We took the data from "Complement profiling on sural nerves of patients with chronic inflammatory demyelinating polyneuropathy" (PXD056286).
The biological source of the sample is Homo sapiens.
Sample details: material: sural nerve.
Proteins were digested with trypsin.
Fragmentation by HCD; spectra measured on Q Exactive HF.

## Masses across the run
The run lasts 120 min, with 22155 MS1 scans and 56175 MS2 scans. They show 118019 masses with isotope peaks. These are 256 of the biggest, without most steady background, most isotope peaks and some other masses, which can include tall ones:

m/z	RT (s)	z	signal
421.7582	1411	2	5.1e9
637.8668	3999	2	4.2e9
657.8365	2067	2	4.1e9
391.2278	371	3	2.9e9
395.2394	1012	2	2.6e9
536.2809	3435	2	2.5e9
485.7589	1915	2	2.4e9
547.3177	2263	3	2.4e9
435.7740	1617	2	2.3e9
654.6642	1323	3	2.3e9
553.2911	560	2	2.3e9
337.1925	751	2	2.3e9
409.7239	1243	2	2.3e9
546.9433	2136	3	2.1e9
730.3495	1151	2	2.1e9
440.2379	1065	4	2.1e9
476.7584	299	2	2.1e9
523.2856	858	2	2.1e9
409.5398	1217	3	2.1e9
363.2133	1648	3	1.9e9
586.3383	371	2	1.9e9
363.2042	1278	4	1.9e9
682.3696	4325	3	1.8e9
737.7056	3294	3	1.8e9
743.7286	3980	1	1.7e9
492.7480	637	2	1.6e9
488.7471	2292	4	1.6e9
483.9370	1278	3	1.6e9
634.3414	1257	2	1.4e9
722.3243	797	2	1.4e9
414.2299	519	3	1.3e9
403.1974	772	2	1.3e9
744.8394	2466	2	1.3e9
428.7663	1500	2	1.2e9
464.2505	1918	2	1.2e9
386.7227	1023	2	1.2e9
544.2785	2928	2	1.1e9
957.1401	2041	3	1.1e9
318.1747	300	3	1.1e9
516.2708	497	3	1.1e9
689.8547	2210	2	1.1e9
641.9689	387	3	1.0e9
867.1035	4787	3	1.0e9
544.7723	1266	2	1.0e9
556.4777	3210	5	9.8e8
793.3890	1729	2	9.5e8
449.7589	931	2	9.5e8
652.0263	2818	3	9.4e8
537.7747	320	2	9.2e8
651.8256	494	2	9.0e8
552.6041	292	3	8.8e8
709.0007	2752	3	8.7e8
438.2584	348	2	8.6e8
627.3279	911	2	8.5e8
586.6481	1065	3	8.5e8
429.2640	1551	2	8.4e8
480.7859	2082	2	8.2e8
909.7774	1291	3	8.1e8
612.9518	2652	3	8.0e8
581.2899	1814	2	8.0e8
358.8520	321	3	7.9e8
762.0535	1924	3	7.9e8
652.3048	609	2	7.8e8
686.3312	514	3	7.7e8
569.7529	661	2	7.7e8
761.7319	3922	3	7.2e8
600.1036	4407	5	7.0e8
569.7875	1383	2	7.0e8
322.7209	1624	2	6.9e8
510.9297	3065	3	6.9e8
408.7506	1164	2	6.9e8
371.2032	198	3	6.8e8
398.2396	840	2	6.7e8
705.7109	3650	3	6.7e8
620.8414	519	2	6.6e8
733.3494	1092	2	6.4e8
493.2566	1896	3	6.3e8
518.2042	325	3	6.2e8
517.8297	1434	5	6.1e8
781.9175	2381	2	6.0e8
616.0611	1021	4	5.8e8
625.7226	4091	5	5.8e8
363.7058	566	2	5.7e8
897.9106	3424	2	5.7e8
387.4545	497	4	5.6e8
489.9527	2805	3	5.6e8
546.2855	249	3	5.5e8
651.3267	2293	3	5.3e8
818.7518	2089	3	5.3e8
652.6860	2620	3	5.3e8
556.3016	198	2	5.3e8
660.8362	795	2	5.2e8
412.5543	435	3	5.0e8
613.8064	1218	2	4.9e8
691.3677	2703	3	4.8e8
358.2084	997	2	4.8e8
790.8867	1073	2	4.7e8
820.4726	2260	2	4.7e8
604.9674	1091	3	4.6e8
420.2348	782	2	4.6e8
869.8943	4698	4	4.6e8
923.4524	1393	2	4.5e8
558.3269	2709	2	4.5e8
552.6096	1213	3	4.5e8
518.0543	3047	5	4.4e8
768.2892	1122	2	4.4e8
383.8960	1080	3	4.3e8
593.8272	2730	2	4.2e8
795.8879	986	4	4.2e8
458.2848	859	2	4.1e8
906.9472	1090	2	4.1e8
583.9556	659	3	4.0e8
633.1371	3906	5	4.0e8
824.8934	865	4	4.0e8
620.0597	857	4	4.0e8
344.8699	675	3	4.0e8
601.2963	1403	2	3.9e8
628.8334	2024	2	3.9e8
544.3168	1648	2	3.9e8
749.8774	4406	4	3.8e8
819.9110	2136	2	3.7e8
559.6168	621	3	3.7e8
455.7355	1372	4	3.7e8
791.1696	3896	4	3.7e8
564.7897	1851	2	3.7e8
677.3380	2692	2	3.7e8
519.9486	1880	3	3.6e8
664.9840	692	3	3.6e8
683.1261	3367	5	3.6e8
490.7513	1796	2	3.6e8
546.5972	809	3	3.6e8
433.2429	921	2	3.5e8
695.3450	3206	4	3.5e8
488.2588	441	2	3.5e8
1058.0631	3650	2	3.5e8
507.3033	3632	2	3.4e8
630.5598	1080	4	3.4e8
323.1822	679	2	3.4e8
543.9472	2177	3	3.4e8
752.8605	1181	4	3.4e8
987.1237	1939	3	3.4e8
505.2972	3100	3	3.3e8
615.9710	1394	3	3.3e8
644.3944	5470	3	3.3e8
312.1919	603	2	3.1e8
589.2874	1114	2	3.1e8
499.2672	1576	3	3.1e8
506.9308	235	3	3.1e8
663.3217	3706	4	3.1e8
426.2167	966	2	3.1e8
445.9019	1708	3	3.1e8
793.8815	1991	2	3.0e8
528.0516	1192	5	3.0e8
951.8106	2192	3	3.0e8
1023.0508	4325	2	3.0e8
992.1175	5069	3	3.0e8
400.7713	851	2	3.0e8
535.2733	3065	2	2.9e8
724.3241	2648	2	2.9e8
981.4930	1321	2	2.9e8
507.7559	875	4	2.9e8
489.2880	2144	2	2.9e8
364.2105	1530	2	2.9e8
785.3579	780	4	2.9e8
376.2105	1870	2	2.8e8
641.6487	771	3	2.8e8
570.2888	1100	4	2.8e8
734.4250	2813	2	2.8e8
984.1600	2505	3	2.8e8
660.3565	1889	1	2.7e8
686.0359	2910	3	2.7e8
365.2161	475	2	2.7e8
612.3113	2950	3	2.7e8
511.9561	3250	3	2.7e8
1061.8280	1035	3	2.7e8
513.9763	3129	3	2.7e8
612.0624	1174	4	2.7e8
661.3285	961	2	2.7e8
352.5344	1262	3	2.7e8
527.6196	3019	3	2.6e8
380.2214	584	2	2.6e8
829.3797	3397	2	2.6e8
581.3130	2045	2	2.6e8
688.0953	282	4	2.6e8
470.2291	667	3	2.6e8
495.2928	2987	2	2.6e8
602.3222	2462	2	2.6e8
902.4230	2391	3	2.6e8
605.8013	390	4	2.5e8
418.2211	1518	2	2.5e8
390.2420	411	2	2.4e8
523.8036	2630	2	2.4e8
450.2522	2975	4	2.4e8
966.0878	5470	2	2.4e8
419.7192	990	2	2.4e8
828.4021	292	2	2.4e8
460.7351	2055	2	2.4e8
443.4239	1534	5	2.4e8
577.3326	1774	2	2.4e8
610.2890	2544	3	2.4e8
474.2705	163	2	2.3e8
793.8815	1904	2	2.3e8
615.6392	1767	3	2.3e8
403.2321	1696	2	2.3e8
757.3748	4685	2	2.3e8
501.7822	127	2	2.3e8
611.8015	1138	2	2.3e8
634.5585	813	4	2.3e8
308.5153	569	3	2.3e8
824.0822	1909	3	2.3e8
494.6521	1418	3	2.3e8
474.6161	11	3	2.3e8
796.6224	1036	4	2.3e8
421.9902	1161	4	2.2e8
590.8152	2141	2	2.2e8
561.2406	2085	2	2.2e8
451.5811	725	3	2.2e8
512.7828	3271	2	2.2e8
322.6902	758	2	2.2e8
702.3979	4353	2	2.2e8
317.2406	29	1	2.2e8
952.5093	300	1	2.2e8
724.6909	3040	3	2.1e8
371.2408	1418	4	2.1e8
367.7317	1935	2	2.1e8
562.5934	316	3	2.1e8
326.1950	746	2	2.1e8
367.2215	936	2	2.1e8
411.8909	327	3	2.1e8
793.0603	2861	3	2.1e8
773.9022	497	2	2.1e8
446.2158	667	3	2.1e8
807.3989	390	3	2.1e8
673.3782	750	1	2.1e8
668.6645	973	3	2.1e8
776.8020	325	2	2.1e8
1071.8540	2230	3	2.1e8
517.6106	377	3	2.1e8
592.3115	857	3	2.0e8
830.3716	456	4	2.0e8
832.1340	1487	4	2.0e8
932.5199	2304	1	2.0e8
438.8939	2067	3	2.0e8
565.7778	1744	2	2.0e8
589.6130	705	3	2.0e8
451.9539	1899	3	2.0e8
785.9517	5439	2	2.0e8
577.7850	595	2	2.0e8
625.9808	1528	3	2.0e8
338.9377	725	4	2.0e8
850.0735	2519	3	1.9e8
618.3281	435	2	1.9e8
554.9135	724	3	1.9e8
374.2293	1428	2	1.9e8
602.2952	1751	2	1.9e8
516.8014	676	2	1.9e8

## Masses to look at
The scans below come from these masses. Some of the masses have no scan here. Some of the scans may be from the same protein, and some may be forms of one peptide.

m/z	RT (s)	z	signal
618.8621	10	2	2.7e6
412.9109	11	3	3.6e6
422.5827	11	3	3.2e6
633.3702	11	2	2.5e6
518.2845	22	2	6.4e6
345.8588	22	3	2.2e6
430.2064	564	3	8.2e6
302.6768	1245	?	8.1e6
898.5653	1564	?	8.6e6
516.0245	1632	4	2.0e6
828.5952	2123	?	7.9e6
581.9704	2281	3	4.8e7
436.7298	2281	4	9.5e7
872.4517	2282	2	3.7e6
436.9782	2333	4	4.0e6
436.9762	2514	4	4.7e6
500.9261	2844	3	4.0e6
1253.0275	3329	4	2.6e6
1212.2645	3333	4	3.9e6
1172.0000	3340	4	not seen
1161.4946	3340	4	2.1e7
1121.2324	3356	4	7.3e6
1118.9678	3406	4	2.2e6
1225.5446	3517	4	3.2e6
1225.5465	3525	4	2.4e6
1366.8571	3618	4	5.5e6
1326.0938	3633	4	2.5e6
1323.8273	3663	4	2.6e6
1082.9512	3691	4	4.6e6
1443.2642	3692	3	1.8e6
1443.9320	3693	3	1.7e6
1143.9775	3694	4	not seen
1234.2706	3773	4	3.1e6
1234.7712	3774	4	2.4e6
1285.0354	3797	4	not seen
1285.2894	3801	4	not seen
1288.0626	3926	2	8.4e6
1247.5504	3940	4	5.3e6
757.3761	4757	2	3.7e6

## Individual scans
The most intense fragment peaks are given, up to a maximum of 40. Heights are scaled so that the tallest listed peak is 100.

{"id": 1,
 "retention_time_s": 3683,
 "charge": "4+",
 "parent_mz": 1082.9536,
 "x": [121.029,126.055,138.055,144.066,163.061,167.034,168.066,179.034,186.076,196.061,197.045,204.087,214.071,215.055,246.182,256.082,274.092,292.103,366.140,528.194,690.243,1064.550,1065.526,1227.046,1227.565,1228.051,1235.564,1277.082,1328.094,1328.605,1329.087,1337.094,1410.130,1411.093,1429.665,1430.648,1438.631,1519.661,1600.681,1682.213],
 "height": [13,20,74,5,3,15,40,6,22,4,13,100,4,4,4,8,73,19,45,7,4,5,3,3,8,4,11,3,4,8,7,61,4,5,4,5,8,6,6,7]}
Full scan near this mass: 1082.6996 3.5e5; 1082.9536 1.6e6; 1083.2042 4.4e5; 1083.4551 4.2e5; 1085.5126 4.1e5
Top hit: not identified

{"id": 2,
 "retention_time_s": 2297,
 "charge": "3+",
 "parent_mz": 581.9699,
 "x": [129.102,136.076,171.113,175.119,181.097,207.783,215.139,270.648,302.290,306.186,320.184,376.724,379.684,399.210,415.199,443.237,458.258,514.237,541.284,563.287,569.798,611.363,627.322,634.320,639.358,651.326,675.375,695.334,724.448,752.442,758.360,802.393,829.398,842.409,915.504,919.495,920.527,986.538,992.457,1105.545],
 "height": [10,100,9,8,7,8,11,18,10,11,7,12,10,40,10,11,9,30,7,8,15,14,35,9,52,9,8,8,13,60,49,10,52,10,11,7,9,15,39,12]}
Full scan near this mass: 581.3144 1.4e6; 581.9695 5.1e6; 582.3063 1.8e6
Top hit: GRQTPVLYAMLDHSR
Confidence in the match: very strong, 99%
Peak labels: 136.08 = immonium Y, 752.44 = b7, 829.40 = y7, 639.36 = b6, 758.36 = y6, 399.21 = y3, 992.46 = y8, 627.32 = y5, 514.24 = y4, 270.65 = b5^2, 986.54 = b9, 611.36 = a6, 724.45 = a7, 376.72 = b7^2, 1105.55 = y9, 915.50 = b8, 443.24 = b4, 379.68 = y6^2, 415.20 = y7^2, 458.26 = b8^2, 175.12 = y1, 320.18 = b6^2

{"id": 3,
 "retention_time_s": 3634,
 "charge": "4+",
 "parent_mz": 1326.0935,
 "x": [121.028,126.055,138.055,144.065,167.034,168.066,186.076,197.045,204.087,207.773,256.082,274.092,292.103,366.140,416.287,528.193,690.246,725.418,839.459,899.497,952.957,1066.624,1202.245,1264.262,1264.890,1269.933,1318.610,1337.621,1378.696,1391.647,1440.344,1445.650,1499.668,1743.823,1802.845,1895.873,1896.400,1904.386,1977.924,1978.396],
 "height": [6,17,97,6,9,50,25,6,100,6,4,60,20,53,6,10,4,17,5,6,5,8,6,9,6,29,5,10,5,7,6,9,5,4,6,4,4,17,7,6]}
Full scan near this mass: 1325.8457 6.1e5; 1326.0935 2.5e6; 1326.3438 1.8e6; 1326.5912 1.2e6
Top hit: WKDGSIVIHNLDYSDNGTFTC(+57.02)DVKNPPDIVGK carrying about 1696 Da of N-glycan of unsettled composition, taking the precursor as the M+1 isotope peak
Confidence in the match: strong, 90%
Peak labels: 204.09 = oxonium HexNAc, 138.06 = oxonium HexNAc fragment, 366.14 = oxonium HexHexNAc, 168.07 = oxonium HexNAc-2H2O, 1269.93 = Y1^3, 186.08 = oxonium HexNAc-H2O, 725.42 = y7, 528.19 = oxonium Hex2HexNAc, 1066.62 = y10, 1391.65 = Y3^3, 144.07 = oxonium HexNAc fragment, 416.29 = y4, 899.50 = b8, 1202.25 = Y0^3, 839.46 = y8, 1743.82 = b15

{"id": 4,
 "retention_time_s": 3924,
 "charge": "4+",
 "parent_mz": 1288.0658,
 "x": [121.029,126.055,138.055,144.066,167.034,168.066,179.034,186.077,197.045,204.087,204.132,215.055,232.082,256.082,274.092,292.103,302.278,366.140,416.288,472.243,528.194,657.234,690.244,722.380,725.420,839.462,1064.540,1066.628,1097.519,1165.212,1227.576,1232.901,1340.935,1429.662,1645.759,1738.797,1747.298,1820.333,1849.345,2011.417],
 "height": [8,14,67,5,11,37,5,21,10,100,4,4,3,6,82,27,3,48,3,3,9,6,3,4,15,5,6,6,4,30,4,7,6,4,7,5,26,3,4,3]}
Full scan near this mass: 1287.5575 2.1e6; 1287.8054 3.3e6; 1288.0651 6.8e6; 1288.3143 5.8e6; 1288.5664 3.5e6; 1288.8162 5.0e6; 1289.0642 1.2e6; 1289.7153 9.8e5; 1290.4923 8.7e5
Top hit: DGSIVIHNLDYSDN(+1856.66)GTFTC(+57.02)DVKNPPDIVGK isolated at M+2
Confidence in the match: strong, 90%
Peak labels: 204.09 = oxonium HexNAc, 274.09 = oxonium NeuAc-H2O, 138.06 = oxonium HexNAc fragment, 366.14 = oxonium HexHexNAc, 168.07 = oxonium HexNAc-2H2O, 1165.21 = Y1^3, 292.10 = oxonium NeuAc, 186.08 = oxonium HexNAc-H2O, 725.42 = y7, 528.19 = oxonium Hex2HexNAc, 1232.90 = Y2^3, 1066.63 = y10, 1340.94 = Y4^3, 657.23 = oxonium HexHexNAcNeuAc, 1064.54 = b10, 144.07 = oxonium HexNAc fragment, 839.46 = y8, 204.13 = y2, 1429.66 = b13, 722.38 = b7, 1097.52 = Y0^3, 416.29 = y4, 472.24 = b5

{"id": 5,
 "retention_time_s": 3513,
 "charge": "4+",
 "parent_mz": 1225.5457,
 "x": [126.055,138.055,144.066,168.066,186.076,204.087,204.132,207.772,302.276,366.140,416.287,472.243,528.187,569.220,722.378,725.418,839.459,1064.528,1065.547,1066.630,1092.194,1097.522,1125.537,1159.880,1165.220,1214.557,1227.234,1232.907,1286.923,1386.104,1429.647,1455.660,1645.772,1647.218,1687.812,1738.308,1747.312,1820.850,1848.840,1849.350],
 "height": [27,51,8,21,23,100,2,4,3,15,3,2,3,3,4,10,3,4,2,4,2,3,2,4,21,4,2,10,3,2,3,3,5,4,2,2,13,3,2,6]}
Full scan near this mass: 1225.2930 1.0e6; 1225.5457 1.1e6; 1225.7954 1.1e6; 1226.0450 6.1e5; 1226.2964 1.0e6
Top hit: DGSIVIHNLDYSDN(+1606.59)GTFTC(+57.02)DVKNPPDIVGK isolated at M+2
Confidence in the match: strong, 90%
Peak labels: 204.09 = oxonium HexNAc, 138.06 = oxonium HexNAc fragment, 186.08 = oxonium HexNAc-H2O, 1165.22 = Y1^3, 168.07 = oxonium HexNAc-2H2O, 366.14 = oxonium HexHexNAc, 1747.31 = Y1^2, 725.42 = y7, 1232.91 = Y2^3, 144.07 = oxonium HexNAc fragment, 1645.77 = Y0^2, 1066.63 = y10, 1064.53 = b10, 722.38 = b7, 528.19 = oxonium Hex2HexNAc, 1429.65 = b13, 1286.92 = Y3^3, 839.46 = y8, 1097.52 = Y0^3, 416.29 = y4, 1820.85 = a17, 1848.84 = b17, 472.24 = b5, 204.13 = y2

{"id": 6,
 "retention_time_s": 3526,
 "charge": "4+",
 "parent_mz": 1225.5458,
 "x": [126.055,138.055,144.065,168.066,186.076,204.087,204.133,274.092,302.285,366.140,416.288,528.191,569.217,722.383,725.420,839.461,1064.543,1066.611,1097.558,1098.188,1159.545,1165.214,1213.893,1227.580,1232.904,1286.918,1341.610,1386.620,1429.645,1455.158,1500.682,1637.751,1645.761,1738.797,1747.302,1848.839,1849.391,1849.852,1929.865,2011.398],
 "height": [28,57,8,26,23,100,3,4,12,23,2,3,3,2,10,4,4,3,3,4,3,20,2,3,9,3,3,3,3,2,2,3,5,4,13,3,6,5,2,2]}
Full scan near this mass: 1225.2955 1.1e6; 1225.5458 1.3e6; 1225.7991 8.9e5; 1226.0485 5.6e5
Top hit: DGSIVIHNLDYSDNGTFTC(+57.02)DVKNPPDIVGK plus an N-glycan near 1607 Da; its composition is open, taking the precursor as the M+2 isotope peak
Confidence in the match: strong, 90%
Peak labels: 204.09 = oxonium HexNAc, 138.06 = oxonium HexNAc fragment, 168.07 = oxonium HexNAc-2H2O, 366.14 = oxonium HexHexNAc, 186.08 = oxonium HexNAc-H2O, 1165.21 = Y1^3, 1747.30 = Y1^2, 725.42 = y7, 1232.90 = Y2^3, 144.07 = oxonium HexNAc fragment, 1849.85 = b17 M+1, 1645.76 = Y0^2, 1064.54 = b10, 839.46 = y8, 528.19 = oxonium Hex2HexNAc, 1066.61 = y10, 1227.58 = b11, 1286.92 = Y3^3, 204.13 = y2, 1848.84 = b17, 1429.65 = b13, 416.29 = y4, 1929.87 = Y3^2, 1213.89 = Y1+Fuc^3, 722.38 = b7

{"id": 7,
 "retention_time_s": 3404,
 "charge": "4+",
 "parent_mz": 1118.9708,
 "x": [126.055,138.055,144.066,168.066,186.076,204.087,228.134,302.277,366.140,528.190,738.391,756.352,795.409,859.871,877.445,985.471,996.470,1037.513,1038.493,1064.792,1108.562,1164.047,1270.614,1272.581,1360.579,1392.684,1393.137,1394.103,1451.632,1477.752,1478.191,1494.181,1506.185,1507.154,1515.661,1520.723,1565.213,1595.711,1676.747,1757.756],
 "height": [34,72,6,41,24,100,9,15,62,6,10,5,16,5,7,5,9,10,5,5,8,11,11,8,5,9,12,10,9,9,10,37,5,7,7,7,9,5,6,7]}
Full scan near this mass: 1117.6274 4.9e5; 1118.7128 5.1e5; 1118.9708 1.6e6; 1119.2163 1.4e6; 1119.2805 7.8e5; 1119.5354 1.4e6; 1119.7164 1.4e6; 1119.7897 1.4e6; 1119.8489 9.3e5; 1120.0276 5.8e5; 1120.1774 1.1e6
Top hit: unidentified

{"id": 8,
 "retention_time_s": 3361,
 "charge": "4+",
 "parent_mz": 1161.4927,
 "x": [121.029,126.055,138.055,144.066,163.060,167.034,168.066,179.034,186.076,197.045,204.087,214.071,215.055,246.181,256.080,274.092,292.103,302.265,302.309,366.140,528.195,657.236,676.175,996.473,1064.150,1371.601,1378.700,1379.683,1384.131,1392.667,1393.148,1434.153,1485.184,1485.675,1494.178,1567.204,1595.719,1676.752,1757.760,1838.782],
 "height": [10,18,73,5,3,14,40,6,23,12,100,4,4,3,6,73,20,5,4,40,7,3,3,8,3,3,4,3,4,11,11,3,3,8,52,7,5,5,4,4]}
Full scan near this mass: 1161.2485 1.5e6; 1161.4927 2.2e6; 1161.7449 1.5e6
Top hit: none found

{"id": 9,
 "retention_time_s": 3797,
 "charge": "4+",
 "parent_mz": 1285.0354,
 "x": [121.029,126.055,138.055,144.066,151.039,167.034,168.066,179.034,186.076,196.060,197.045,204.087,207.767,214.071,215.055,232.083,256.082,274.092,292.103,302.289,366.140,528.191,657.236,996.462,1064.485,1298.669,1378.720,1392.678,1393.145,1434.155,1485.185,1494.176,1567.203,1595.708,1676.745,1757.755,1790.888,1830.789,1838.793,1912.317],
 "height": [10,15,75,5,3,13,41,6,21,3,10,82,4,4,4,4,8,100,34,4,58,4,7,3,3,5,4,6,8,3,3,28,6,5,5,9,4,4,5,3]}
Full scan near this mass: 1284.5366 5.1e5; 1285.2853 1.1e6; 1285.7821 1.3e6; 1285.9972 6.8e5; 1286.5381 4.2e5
Top hit: unassigned

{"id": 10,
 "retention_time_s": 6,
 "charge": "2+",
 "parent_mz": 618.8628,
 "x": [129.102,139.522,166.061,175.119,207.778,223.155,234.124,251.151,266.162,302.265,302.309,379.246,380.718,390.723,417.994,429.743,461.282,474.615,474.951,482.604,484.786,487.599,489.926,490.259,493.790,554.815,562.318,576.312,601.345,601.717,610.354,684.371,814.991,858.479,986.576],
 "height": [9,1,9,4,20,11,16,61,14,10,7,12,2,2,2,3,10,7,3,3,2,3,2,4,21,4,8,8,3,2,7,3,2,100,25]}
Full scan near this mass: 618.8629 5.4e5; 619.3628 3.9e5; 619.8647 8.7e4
Top hit: LHKPGKDASKR
Confidence in the match: very strong, 99%
Peak labels: 858.48 = y8, 251.15 = b2, 986.58 = y9, 493.79 = y9^2, 266.16 = int HK, 379.25 = b3, 223.16 = a2, 461.28 = y4, 576.31 = y5, 562.32 = y10^2, 610.35 = parent-17^2, 175.12 = y1, 429.74 = y8^2, 484.79 = y9-18^2

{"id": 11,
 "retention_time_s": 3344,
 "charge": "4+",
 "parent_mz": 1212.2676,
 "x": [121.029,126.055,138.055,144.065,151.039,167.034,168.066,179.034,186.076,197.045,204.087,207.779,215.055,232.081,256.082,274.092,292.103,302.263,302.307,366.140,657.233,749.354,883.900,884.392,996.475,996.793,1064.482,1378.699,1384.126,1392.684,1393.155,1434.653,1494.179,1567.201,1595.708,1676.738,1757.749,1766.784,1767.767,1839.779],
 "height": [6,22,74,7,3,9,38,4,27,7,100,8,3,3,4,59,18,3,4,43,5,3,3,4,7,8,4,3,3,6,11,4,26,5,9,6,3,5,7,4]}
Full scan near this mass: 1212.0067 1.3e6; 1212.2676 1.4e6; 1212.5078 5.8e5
Top hit: no peptide assigned

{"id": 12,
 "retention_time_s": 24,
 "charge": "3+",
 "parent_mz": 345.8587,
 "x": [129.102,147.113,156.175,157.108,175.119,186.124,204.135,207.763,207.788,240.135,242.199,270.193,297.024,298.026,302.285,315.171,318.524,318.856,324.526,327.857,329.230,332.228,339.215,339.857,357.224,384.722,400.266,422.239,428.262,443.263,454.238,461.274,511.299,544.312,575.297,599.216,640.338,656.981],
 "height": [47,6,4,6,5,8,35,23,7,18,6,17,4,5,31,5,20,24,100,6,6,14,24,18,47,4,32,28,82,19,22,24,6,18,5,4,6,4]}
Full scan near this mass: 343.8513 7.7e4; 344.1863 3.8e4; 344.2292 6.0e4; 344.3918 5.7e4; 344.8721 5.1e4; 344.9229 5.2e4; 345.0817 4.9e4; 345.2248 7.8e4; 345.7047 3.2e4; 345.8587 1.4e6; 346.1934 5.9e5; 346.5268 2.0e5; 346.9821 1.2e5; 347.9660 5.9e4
Top hit: RLSAM(+15.99)EKGK
Confidence in the match: very strong, 99%
Peak labels: 324.53 = parent-64^3, 428.26 = b4, 129.10 = y1-18, 357.22 = b3, 204.14 = y2, 400.27 = a4, 339.22 = b3-18, 461.27 = y4, 443.26 = y4-18, 339.86 = parent-18^3, 544.31 = y5-64, 270.19 = b2, 332.23 = y3, 186.12 = y2-18, 329.23 = a3, 242.20 = a2, 640.34 = b6-64, 511.30 = b5-64, 147.11 = y1, 575.30 = b5

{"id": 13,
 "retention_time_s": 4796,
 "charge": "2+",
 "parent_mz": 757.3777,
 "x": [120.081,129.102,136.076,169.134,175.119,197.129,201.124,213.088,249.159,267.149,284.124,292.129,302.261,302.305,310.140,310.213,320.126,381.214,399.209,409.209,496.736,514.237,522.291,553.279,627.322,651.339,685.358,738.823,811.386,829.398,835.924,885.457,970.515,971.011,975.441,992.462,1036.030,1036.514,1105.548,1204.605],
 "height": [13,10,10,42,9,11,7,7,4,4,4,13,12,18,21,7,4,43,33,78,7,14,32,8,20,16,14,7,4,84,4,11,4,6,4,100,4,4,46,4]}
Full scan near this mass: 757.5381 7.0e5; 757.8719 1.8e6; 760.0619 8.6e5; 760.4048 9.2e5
Against scan 2, the neutral mass is about 230.15 Da lighter. The peaks in common include that scan's y1, y3, y4, y5, y7, y8 and y9. Shifted by that mass: scan 2's b4 to 213.09 (b2 here), b6 to 409.21 (b4 here), b7 to 522.29 (b5 here), b8 to 685.36 (b6 here).
Top hit: (-17.03)-QTPVLYAMLDHSR
Confidence in the match: very strong, 99%
Peak labels: 992.46 = y8, 829.40 = y7, 409.21 = b4, 1105.55 = y9, 381.21 = a4, 169.13 = int PV-28, 399.21 = y3, 522.29 = b5, 310.14 = b3, 627.32 = y5, 651.34 = y11^2, 514.24 = y4, 685.36 = b6, 292.13 = b3-18, 197.13 = int PV, 136.08 = immonium Y, 175.12 = y1, 553.28 = y9^2, 310.21 = int PVL, 213.09 = b2, 496.74 = y8^2, 975.44 = y8-17, 1204.61 = y10, 811.39 = y7-18

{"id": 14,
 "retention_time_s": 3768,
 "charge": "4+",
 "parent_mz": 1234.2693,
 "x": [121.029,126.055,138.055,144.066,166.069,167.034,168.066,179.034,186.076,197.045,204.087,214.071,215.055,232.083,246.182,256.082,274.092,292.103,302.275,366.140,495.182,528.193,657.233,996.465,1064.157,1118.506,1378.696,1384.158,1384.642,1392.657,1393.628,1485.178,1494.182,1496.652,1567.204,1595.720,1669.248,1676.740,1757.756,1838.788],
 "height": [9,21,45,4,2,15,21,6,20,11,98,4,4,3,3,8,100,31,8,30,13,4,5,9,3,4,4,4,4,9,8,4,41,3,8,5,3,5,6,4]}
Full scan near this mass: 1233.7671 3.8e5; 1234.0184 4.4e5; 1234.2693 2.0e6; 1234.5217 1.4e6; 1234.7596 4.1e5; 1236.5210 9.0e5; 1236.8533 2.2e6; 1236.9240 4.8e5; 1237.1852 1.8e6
Top hit: unknown

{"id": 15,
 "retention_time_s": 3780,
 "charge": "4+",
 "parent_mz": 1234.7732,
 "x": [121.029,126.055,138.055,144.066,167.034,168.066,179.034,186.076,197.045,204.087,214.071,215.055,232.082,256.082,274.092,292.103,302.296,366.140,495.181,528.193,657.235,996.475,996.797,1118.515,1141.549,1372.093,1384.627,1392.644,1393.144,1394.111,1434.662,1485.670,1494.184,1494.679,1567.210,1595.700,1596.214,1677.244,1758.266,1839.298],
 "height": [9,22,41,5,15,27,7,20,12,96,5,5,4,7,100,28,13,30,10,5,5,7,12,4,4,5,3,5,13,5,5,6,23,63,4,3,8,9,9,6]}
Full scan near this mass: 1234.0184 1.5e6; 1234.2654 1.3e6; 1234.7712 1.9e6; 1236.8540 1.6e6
Top hit: no confident match

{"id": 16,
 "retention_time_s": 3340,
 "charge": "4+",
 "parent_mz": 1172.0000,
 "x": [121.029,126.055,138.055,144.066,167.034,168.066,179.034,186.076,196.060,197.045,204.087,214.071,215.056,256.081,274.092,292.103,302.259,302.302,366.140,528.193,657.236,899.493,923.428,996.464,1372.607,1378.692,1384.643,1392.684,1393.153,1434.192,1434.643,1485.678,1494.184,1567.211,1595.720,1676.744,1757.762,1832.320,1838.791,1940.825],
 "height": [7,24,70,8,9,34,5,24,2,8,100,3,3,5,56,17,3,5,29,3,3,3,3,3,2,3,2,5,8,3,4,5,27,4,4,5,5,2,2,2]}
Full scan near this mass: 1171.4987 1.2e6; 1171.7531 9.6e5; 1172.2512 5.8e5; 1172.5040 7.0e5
Top hit: unassigned

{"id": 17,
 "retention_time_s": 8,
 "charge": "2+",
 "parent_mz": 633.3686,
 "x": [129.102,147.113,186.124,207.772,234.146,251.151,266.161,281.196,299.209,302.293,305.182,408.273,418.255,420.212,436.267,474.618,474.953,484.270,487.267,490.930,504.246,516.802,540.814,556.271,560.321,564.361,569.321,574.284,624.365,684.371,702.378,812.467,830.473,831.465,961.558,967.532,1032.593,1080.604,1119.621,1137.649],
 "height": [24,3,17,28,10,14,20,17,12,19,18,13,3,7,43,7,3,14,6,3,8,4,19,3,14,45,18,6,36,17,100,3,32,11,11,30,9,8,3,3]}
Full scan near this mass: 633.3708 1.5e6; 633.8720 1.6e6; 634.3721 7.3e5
Top hit: GKLHKPGKDASK
Confidence in the match: very strong, 99%
Peak labels: 702.38 = y7, 564.36 = b5, 436.27 = b4, 624.37 = parent-18^2, 830.47 = y8, 967.53 = y9, 129.10 = y1-18, 266.16 = int HK, 540.81 = y10^2, 305.18 = y3, 281.20 = b3-18, 186.12 = b2, 684.37 = y7-18, 484.27 = y9^2, 560.32 = b11^2, 251.15 = int LH, 408.27 = a4, 299.21 = b3, 961.56 = b9, 234.15 = y2, 1032.59 = b10, 420.21 = y4, 516.80 = b10^2, 418.26 = b4-18, 812.47 = y8-18, 556.27 = int PGKDAS, 147.11 = y1, 1119.62 = b11

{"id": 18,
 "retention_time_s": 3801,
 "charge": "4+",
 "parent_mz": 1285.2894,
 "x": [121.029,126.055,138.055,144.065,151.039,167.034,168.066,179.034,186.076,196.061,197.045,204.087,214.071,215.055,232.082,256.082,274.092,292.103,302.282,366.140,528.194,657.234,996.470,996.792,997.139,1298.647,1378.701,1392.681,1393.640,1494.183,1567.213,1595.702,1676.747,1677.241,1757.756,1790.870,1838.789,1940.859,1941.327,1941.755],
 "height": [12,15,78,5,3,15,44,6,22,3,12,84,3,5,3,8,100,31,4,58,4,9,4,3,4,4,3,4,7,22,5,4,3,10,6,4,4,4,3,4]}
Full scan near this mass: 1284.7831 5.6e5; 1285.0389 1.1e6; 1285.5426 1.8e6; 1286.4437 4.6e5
Top hit: no peptide assigned

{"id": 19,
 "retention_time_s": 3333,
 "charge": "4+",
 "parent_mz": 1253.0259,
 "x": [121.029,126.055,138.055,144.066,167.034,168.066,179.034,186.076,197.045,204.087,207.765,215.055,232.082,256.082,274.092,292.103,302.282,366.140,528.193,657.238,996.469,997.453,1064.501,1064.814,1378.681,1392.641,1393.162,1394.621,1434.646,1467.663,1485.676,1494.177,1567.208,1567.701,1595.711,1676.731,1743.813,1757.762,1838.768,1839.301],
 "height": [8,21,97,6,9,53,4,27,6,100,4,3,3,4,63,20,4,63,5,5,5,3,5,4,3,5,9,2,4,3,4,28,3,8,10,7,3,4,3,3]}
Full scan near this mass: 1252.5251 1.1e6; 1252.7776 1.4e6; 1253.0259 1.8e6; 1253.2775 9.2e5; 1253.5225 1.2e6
Top hit: unassigned

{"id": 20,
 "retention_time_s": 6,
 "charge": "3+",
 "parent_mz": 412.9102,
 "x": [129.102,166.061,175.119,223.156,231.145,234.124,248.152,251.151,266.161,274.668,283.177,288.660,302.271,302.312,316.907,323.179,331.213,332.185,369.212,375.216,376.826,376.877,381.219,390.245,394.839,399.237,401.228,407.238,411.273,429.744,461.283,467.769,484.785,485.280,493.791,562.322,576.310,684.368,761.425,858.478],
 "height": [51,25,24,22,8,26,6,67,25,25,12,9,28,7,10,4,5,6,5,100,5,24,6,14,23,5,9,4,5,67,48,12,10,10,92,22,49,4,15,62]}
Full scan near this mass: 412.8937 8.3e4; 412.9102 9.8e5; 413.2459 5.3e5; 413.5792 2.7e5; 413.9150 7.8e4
The same neutral mass as scan 10, at another charge and at about the same time. Shared peaks include that scan's b2, y1, y4, y5, y8, y8^2, y9^2 and y10^2.
Top hit: LHKPGKDASKR
Confidence in the match: very strong, 99%
Peak labels: 375.22 = y10^3, 493.79 = y9^2, 429.74 = y8^2, 251.15 = b2, 858.48 = y8, 576.31 = y5, 461.28 = y4, 266.16 = int HK, 175.12 = y1, 223.16 = a2, 562.32 = y10^2, 761.43 = y7, 390.25 = y3, 283.18 = int KPG, 484.79 = y9-18^2, 485.28 = y9-17^2, 288.66 = y5^2, 231.15 = y4^2, 381.22 = y7^2, 411.27 = int KPGK, 331.21 = b6^2, 407.24 = parent-17^3

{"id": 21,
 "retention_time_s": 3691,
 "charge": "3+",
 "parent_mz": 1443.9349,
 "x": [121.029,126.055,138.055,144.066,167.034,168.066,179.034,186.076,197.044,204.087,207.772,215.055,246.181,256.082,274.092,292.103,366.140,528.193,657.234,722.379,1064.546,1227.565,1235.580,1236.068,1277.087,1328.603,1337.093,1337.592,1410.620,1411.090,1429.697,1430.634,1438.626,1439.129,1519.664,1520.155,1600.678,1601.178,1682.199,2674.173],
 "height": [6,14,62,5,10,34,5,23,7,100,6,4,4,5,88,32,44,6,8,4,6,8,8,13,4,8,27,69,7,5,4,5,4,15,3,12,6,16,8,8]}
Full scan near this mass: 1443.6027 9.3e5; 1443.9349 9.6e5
Top hit: unidentified

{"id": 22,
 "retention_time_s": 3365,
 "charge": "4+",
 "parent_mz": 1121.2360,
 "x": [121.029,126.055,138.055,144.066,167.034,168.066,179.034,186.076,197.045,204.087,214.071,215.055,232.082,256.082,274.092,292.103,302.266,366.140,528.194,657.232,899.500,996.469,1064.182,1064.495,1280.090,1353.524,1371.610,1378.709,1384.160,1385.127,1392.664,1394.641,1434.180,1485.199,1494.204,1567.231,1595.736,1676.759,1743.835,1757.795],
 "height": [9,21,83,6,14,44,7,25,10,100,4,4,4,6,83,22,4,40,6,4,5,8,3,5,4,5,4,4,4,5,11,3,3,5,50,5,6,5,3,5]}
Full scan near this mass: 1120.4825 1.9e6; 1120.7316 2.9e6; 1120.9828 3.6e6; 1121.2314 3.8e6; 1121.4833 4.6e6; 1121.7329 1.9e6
Top hit: unidentified

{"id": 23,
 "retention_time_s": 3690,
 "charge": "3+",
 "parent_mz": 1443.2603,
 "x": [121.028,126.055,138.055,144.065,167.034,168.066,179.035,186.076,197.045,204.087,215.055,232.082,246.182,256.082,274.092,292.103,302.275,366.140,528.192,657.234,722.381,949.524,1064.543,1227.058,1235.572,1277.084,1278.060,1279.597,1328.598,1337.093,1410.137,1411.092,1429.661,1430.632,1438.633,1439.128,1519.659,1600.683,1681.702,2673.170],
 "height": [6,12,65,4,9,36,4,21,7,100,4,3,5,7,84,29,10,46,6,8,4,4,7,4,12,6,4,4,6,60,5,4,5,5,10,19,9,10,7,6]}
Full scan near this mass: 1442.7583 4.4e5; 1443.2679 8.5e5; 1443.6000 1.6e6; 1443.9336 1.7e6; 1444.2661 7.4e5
Top hit: DGSIVIHNLDYSDN(+1856.66)GTFTC(+57.02)DVK isolated at M+1
Confidence in the match: strong, 90%
Peak labels: 204.09 = oxonium HexNAc, 274.09 = oxonium NeuAc-H2O, 138.06 = oxonium HexNAc fragment, 1337.09 = Y1^2, 366.14 = oxonium HexHexNAc, 168.07 = oxonium HexNAc-2H2O, 292.10 = oxonium NeuAc, 186.08 = oxonium HexNAc-H2O, 1439.13 = Y2^2 M+1, 1235.57 = Y0^2, 1600.68 = Y4^2, 1438.63 = Y2^2, 1519.66 = Y3^2, 657.23 = oxonium HexHexNAcNeuAc, 1064.54 = b10, 1681.70 = Y5^2, 2673.17 = Y1, 528.19 = oxonium Hex2HexNAc, 1429.66 = b13, 1410.14 = Y1+Fuc^2, 246.18 = y2, 144.07 = oxonium HexNAc fragment, 722.38 = b7, 949.52 = b9

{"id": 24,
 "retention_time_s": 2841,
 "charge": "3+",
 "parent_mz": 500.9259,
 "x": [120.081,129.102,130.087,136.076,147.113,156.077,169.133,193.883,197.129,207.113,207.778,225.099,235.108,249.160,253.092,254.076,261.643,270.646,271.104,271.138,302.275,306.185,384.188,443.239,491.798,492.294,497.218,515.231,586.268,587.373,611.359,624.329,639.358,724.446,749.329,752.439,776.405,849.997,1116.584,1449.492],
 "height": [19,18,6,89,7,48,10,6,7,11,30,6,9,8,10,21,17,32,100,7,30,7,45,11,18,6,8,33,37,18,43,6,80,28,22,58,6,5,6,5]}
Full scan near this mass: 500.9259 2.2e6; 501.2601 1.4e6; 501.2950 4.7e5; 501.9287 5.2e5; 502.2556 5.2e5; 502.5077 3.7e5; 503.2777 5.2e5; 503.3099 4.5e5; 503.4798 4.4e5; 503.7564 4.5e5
Relative to scan 2, this peptide measures about 243.13 Da lighter. The peaks in common include scan 2's b4, b5^2, b6 and b7. Moved by the same mass: that scan's y3 to 156.08 (y1 here), y4 to 271.10 (y2 here), y5 to 384.19 (y3 here), y6 to 515.23 (y4 here), y7 to 586.27 (y5 here).
Top hit: GRQTPVLYAMLDH
Confidence in the match: very strong, 99%
Peak labels: 271.10 = y2, 136.08 = immonium Y, 639.36 = b6, 752.44 = b7, 156.08 = y1, 384.19 = y3, 611.36 = a6, 586.27 = y5, 515.23 = y4, 270.65 = b5^2, 724.45 = a7, 749.33 = y6, 261.64 = b5-18^2, 207.11 = int YA-28, 443.24 = b4, 253.09 = y2-18, 169.13 = int PV-28, 235.11 = int YA, 497.22 = y4-18, 197.13 = int PV

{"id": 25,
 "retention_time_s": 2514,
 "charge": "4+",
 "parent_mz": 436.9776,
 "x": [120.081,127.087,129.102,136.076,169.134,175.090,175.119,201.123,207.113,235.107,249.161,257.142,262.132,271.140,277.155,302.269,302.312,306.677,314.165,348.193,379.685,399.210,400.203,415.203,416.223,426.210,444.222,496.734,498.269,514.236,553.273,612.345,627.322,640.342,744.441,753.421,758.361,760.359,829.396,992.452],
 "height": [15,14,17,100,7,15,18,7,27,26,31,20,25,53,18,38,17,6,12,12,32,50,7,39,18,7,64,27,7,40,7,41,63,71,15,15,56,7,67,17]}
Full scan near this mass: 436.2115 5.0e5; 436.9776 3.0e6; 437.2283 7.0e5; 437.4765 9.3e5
Compared with scan 2, this peptide measures about 0.99 Da heavier. Shared peaks include that scan's y1, y3, y4, y5, y6, y6^2, y7 and y7^2. Shifted by that mass, divided by the ion's charge: that scan's b4 to 444.22, b5^2 to 271.14, b6 to 640.34, b7 to 753.42.
Top hit: GRQ(+0.98)TPVLYAMLDHSR
Confidence in the match: strong, 95%
Peak labels: 136.08 = immonium Y, 640.34 = b6, 829.40 = y7, 444.22 = b4, 627.32 = y5, 758.36 = y6, 271.14 = b5^2, 399.21 = y3, 612.35 = a6, 514.24 = y4, 415.20 = y7^2, 379.69 = y6^2, 249.16 = int LY-28, 207.11 = int YA-28, 496.73 = y8^2, 235.11 = int YA, 262.13 = b5-18^2, 416.22 = a4, 277.16 = int LY, 175.12 = y1, 753.42 = b7, 314.17 = y5^2, 348.19 = int LYA, 426.21 = b4-18, 553.27 = y9^2

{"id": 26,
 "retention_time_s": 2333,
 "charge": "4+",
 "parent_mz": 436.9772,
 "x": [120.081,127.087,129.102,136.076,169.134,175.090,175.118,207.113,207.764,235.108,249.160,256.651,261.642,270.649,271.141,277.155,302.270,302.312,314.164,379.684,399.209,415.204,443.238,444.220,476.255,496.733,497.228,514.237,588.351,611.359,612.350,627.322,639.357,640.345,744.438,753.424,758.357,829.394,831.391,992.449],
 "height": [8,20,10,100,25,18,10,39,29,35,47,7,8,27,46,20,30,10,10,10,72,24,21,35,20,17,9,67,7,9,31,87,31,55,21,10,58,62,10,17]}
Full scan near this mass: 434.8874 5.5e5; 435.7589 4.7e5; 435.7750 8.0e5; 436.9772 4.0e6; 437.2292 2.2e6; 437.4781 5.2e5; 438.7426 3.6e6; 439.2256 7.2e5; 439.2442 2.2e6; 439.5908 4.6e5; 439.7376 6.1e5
The same precursor as scan 25, but 3 min earlier. The peaks in common include scan 25's y4, y5, y5^2, y6, y6^2, y7, y7^2 and y8^2.
Top hit: GRQ(+0.98)TPVLYAMLDHSR
Confidence in the match: moderate, 80%
Lower-ranked matches: GRQTPVLYAMLDHSR isolated at M+1 - very weak, 10%
The extra dalton could be deamidation or an isotope peak.
Peak labels (first sequence): 136.08 = immonium Y, 627.32 = y5, 399.21 = y3, 514.24 = y4, 829.39 = y7, 758.36 = y6, 640.35 = b6, 249.16 = int LY-28, 271.14 = b5^2, 207.11 = int YA-28, 444.22 = b4, 235.11 = int YA, 612.35 = a6, 415.20 = y7^2, 277.16 = int LY, 496.73 = y8^2, 992.45 = y8, 175.12 = y1, 753.42 = b7, 379.68 = y6^2, 314.16 = y5^2

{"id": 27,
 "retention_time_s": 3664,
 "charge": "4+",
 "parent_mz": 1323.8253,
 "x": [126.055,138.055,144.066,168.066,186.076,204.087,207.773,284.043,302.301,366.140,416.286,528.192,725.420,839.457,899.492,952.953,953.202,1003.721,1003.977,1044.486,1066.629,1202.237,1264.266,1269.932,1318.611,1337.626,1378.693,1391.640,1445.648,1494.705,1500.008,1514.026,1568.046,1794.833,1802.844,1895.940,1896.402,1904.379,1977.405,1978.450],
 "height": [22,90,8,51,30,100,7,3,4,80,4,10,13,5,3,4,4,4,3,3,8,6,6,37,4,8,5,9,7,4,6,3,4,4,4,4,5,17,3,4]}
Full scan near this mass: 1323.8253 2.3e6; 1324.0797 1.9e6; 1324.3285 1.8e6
Top hit: not identified

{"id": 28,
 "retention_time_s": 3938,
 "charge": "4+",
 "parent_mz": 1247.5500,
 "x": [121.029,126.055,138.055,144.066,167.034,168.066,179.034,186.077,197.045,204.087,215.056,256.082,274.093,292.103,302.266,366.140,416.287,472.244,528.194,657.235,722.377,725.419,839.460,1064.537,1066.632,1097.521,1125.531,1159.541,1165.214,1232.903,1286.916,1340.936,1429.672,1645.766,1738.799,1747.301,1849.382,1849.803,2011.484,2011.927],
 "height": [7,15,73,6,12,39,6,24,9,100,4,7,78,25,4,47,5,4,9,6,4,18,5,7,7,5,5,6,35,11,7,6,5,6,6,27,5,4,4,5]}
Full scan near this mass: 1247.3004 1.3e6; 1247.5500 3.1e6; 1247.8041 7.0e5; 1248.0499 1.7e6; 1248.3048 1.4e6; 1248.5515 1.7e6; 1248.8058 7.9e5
Top hit: DGSIVIHNLDYSDN(+1694.60)GTFTC(+57.02)DVKNPPDIVGK isolated at M+2
Confidence in the match: strong, 90%
Peak labels: 204.09 = oxonium HexNAc, 274.09 = oxonium NeuAc-H2O, 138.06 = oxonium HexNAc fragment, 366.14 = oxonium HexHexNAc, 168.07 = oxonium HexNAc-2H2O, 1165.21 = Y1^3, 1747.30 = Y1^2, 292.10 = oxonium NeuAc, 186.08 = oxonium HexNAc-H2O, 725.42 = y7, 1232.90 = Y2^3, 528.19 = oxonium Hex2HexNAc, 1064.54 = b10, 1286.92 = Y3^3, 1066.63 = y10, 1340.94 = Y4^3, 657.24 = oxonium HexHexNAcNeuAc, 144.07 = oxonium HexNAc fragment, 1645.77 = Y0^2, 839.46 = y8, 1097.52 = Y0^3, 416.29 = y4, 1429.67 = b13, 472.24 = b5, 722.38 = b7

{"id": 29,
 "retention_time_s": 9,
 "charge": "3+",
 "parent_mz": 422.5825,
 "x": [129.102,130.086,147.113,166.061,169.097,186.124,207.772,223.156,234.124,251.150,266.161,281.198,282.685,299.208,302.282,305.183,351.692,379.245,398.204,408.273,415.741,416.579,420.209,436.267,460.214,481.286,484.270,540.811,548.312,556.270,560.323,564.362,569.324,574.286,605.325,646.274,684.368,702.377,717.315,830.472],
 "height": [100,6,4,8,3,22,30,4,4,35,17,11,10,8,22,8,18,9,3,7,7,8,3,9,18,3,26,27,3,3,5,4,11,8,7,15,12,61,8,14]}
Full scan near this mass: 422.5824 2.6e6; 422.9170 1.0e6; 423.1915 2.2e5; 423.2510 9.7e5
Same neutral mass as scan 17, in a different charge state and at about the same time. The peaks in common include scan 17's b11^2, y1, y3, y4, y7, y8, y9^2 and y10^2.
Top hit: GKLHKPGKDASK
Confidence in the match: very strong, 99%
Peak labels: 129.10 = y1-18, 702.38 = y7, 251.15 = int LH, 540.81 = y10^2, 484.27 = y9^2, 186.12 = b2, 351.69 = y7^2, 266.16 = int HK, 830.47 = y8, 684.37 = y7-18, 281.20 = b3-18, 282.69 = b5^2, 436.27 = b4, 379.25 = int KLH, 416.58 = parent-18^3, 305.18 = y3, 299.21 = b3, 408.27 = a4, 605.33 = y6, 415.74 = y8^2, 130.09 = y1-17, 560.32 = b11^2, 564.36 = b5, 147.11 = y1, 223.16 = int LH-28, 481.29 = b9^2, 556.27 = int PGKDAS, 420.21 = y4, 169.10 = b2-17, 398.20 = int PGKD

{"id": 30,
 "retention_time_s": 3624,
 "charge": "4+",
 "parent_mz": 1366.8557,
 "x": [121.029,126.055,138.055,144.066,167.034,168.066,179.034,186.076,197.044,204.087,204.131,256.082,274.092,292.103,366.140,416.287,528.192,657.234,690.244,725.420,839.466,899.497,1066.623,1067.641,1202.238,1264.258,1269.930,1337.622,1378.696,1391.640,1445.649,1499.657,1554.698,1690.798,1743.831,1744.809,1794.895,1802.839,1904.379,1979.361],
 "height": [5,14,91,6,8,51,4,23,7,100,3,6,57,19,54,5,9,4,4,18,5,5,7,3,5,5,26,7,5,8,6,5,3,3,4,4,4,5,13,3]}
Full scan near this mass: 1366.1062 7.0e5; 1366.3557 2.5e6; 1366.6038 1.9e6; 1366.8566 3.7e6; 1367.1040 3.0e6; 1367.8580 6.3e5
Top hit: WKDGSIVIHNLDYSDNGTFTC(+57.02)DVKNPPDIVGK plus an N-glycan near 1858 Da; its composition is open, taking the precursor as the M+2 isotope peak
Confidence in the match: strong, 90%
Peak labels: 204.09 = oxonium HexNAc, 138.06 = oxonium HexNAc fragment, 366.14 = oxonium HexHexNAc, 168.07 = oxonium HexNAc-2H2O, 1269.93 = Y1^3, 186.08 = oxonium HexNAc-H2O, 725.42 = y7, 1904.38 = Y1^2, 528.19 = oxonium Hex2HexNAc, 1391.64 = Y3^3, 1337.62 = Y2^3, 1066.62 = y10, 144.07 = oxonium HexNAc fragment, 1445.65 = Y4^3, 839.47 = y8, 1378.70 = b12, 416.29 = y4, 1802.84 = Y0^2, 1202.24 = Y0^3, 899.50 = b8, 1743.83 = b15, 204.13 = y2

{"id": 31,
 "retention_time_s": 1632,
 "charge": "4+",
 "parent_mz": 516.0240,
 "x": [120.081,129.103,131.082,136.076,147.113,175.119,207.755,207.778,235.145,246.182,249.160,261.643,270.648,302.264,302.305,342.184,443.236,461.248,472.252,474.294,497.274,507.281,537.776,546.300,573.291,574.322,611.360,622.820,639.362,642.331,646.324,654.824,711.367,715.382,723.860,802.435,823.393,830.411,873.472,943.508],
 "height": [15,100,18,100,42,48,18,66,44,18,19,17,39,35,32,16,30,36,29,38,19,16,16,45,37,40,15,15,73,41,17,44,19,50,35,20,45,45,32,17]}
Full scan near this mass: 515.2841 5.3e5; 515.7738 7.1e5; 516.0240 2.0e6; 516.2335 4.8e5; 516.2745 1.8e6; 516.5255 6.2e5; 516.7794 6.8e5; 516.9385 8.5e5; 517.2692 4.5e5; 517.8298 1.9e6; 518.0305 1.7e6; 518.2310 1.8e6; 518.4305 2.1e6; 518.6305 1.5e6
Top hit: GRQTPVLYAMLDHSRSTK isolated at M+1
Confidence in the match: very strong, 99%
Peak labels: 129.10 = y1-18, 136.08 = immonium Y, 639.36 = b6, 715.38 = y6, 830.41 = y7, 654.82 = y11^2, 147.11 = y1, 270.65 = b5^2, 573.29 = y10^2, 443.24 = b4, 472.25 = y8^2, 711.37 = y12^2, 943.51 = y8, 261.64 = b5-18^2, 342.18 = b3, 537.78 = y9^2, 611.36 = a6

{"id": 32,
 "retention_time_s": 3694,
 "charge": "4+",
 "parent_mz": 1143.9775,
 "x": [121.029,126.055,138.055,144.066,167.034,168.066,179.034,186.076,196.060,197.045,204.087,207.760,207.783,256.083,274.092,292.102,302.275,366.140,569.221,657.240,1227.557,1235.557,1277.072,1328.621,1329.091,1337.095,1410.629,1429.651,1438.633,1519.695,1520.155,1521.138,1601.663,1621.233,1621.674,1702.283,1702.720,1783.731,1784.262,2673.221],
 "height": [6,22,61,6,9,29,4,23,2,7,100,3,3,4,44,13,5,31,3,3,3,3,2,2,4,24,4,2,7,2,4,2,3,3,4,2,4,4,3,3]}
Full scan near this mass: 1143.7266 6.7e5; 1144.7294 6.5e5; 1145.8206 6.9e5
Top hit: none found

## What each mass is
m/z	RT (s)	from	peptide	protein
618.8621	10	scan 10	LHKPGKDASKR	MPZ
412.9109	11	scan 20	LHKPGKDASKR	MPZ
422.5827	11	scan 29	GKLHKPGKDASK	MPZ
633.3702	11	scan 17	GKLHKPGKDASK	MPZ
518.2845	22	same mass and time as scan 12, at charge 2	RLSAM(+15.99)EKGK	MPZ
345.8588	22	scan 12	RLSAM(+15.99)EKGK	MPZ
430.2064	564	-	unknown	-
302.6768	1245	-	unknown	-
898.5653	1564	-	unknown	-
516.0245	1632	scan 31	GRQTPVLYAMLDHSRSTK isolated at M+1	MPZ
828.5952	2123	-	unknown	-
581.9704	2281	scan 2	GRQTPVLYAMLDHSR	MPZ
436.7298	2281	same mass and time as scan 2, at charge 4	GRQTPVLYAMLDHSR	MPZ
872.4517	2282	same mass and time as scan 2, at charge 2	GRQTPVLYAMLDHSR	MPZ
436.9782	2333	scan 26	GRQ(+0.98)TPVLYAMLDHSR (uncertain)	MPZ
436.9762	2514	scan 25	GRQ(+0.98)TPVLYAMLDHSR	MPZ
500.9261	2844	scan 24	GRQTPVLYAMLDH	MPZ
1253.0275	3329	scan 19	unknown	-
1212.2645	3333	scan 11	unknown	-
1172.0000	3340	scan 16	unknown	-
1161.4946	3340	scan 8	unknown	-
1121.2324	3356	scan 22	unknown	-
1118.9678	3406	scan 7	unknown	-
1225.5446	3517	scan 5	DGSIVIHNLDYSDN(+1606.59)GTFTC(+57.02)DVKNPPDIVGK isolated at M+2	MPZ
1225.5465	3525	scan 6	DGSIVIHNLDYSDNGTFTC(+57.02)DVKNPPDIVGK plus an N-glycan near 1607 Da; its composition is open, taking the precursor as the M+2 isotope peak	MPZ
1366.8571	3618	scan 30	WKDGSIVIHNLDYSDNGTFTC(+57.02)DVKNPPDIVGK carrying about 1858 Da of N-glycan of unsettled composition, taking the precursor as the M+2 isotope peak	MPZ
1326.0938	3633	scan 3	WKDGSIVIHNLDYSDNGTFTC(+57.02)DVKNPPDIVGK plus an N-glycan near 1696 Da; its composition is open, taking the precursor as the M+1 isotope peak	MPZ
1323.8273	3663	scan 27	unknown	-
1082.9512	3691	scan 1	unknown	-
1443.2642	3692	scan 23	DGSIVIHNLDYSDN(+1856.66)GTFTC(+57.02)DVK isolated at M+1	MPZ
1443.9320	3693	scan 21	unknown	-
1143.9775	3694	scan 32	unknown	-
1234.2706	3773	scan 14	unknown	-
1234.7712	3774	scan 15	unknown	-
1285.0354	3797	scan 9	unknown	-
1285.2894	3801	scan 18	unknown	-
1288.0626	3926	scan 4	DGSIVIHNLDYSDN(+1856.66)GTFTC(+57.02)DVKNPPDIVGK isolated at M+2	MPZ
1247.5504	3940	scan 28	DGSIVIHNLDYSDN(+1694.60)GTFTC(+57.02)DVKNPPDIVGK isolated at M+2	MPZ
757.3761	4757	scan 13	(-17.03)-QTPVLYAMLDHSR	MPZ

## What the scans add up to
- Scans 2, 3, 4, 5, 6, 10, 12, 13, 17, 20, 23, 24, 25, 26, 28, 29, 30 and 31: 10 peptides of Myelin protein P0 (MPZ, P25189). These scans cover residues 107-138 and 193-230 of its 248 residues.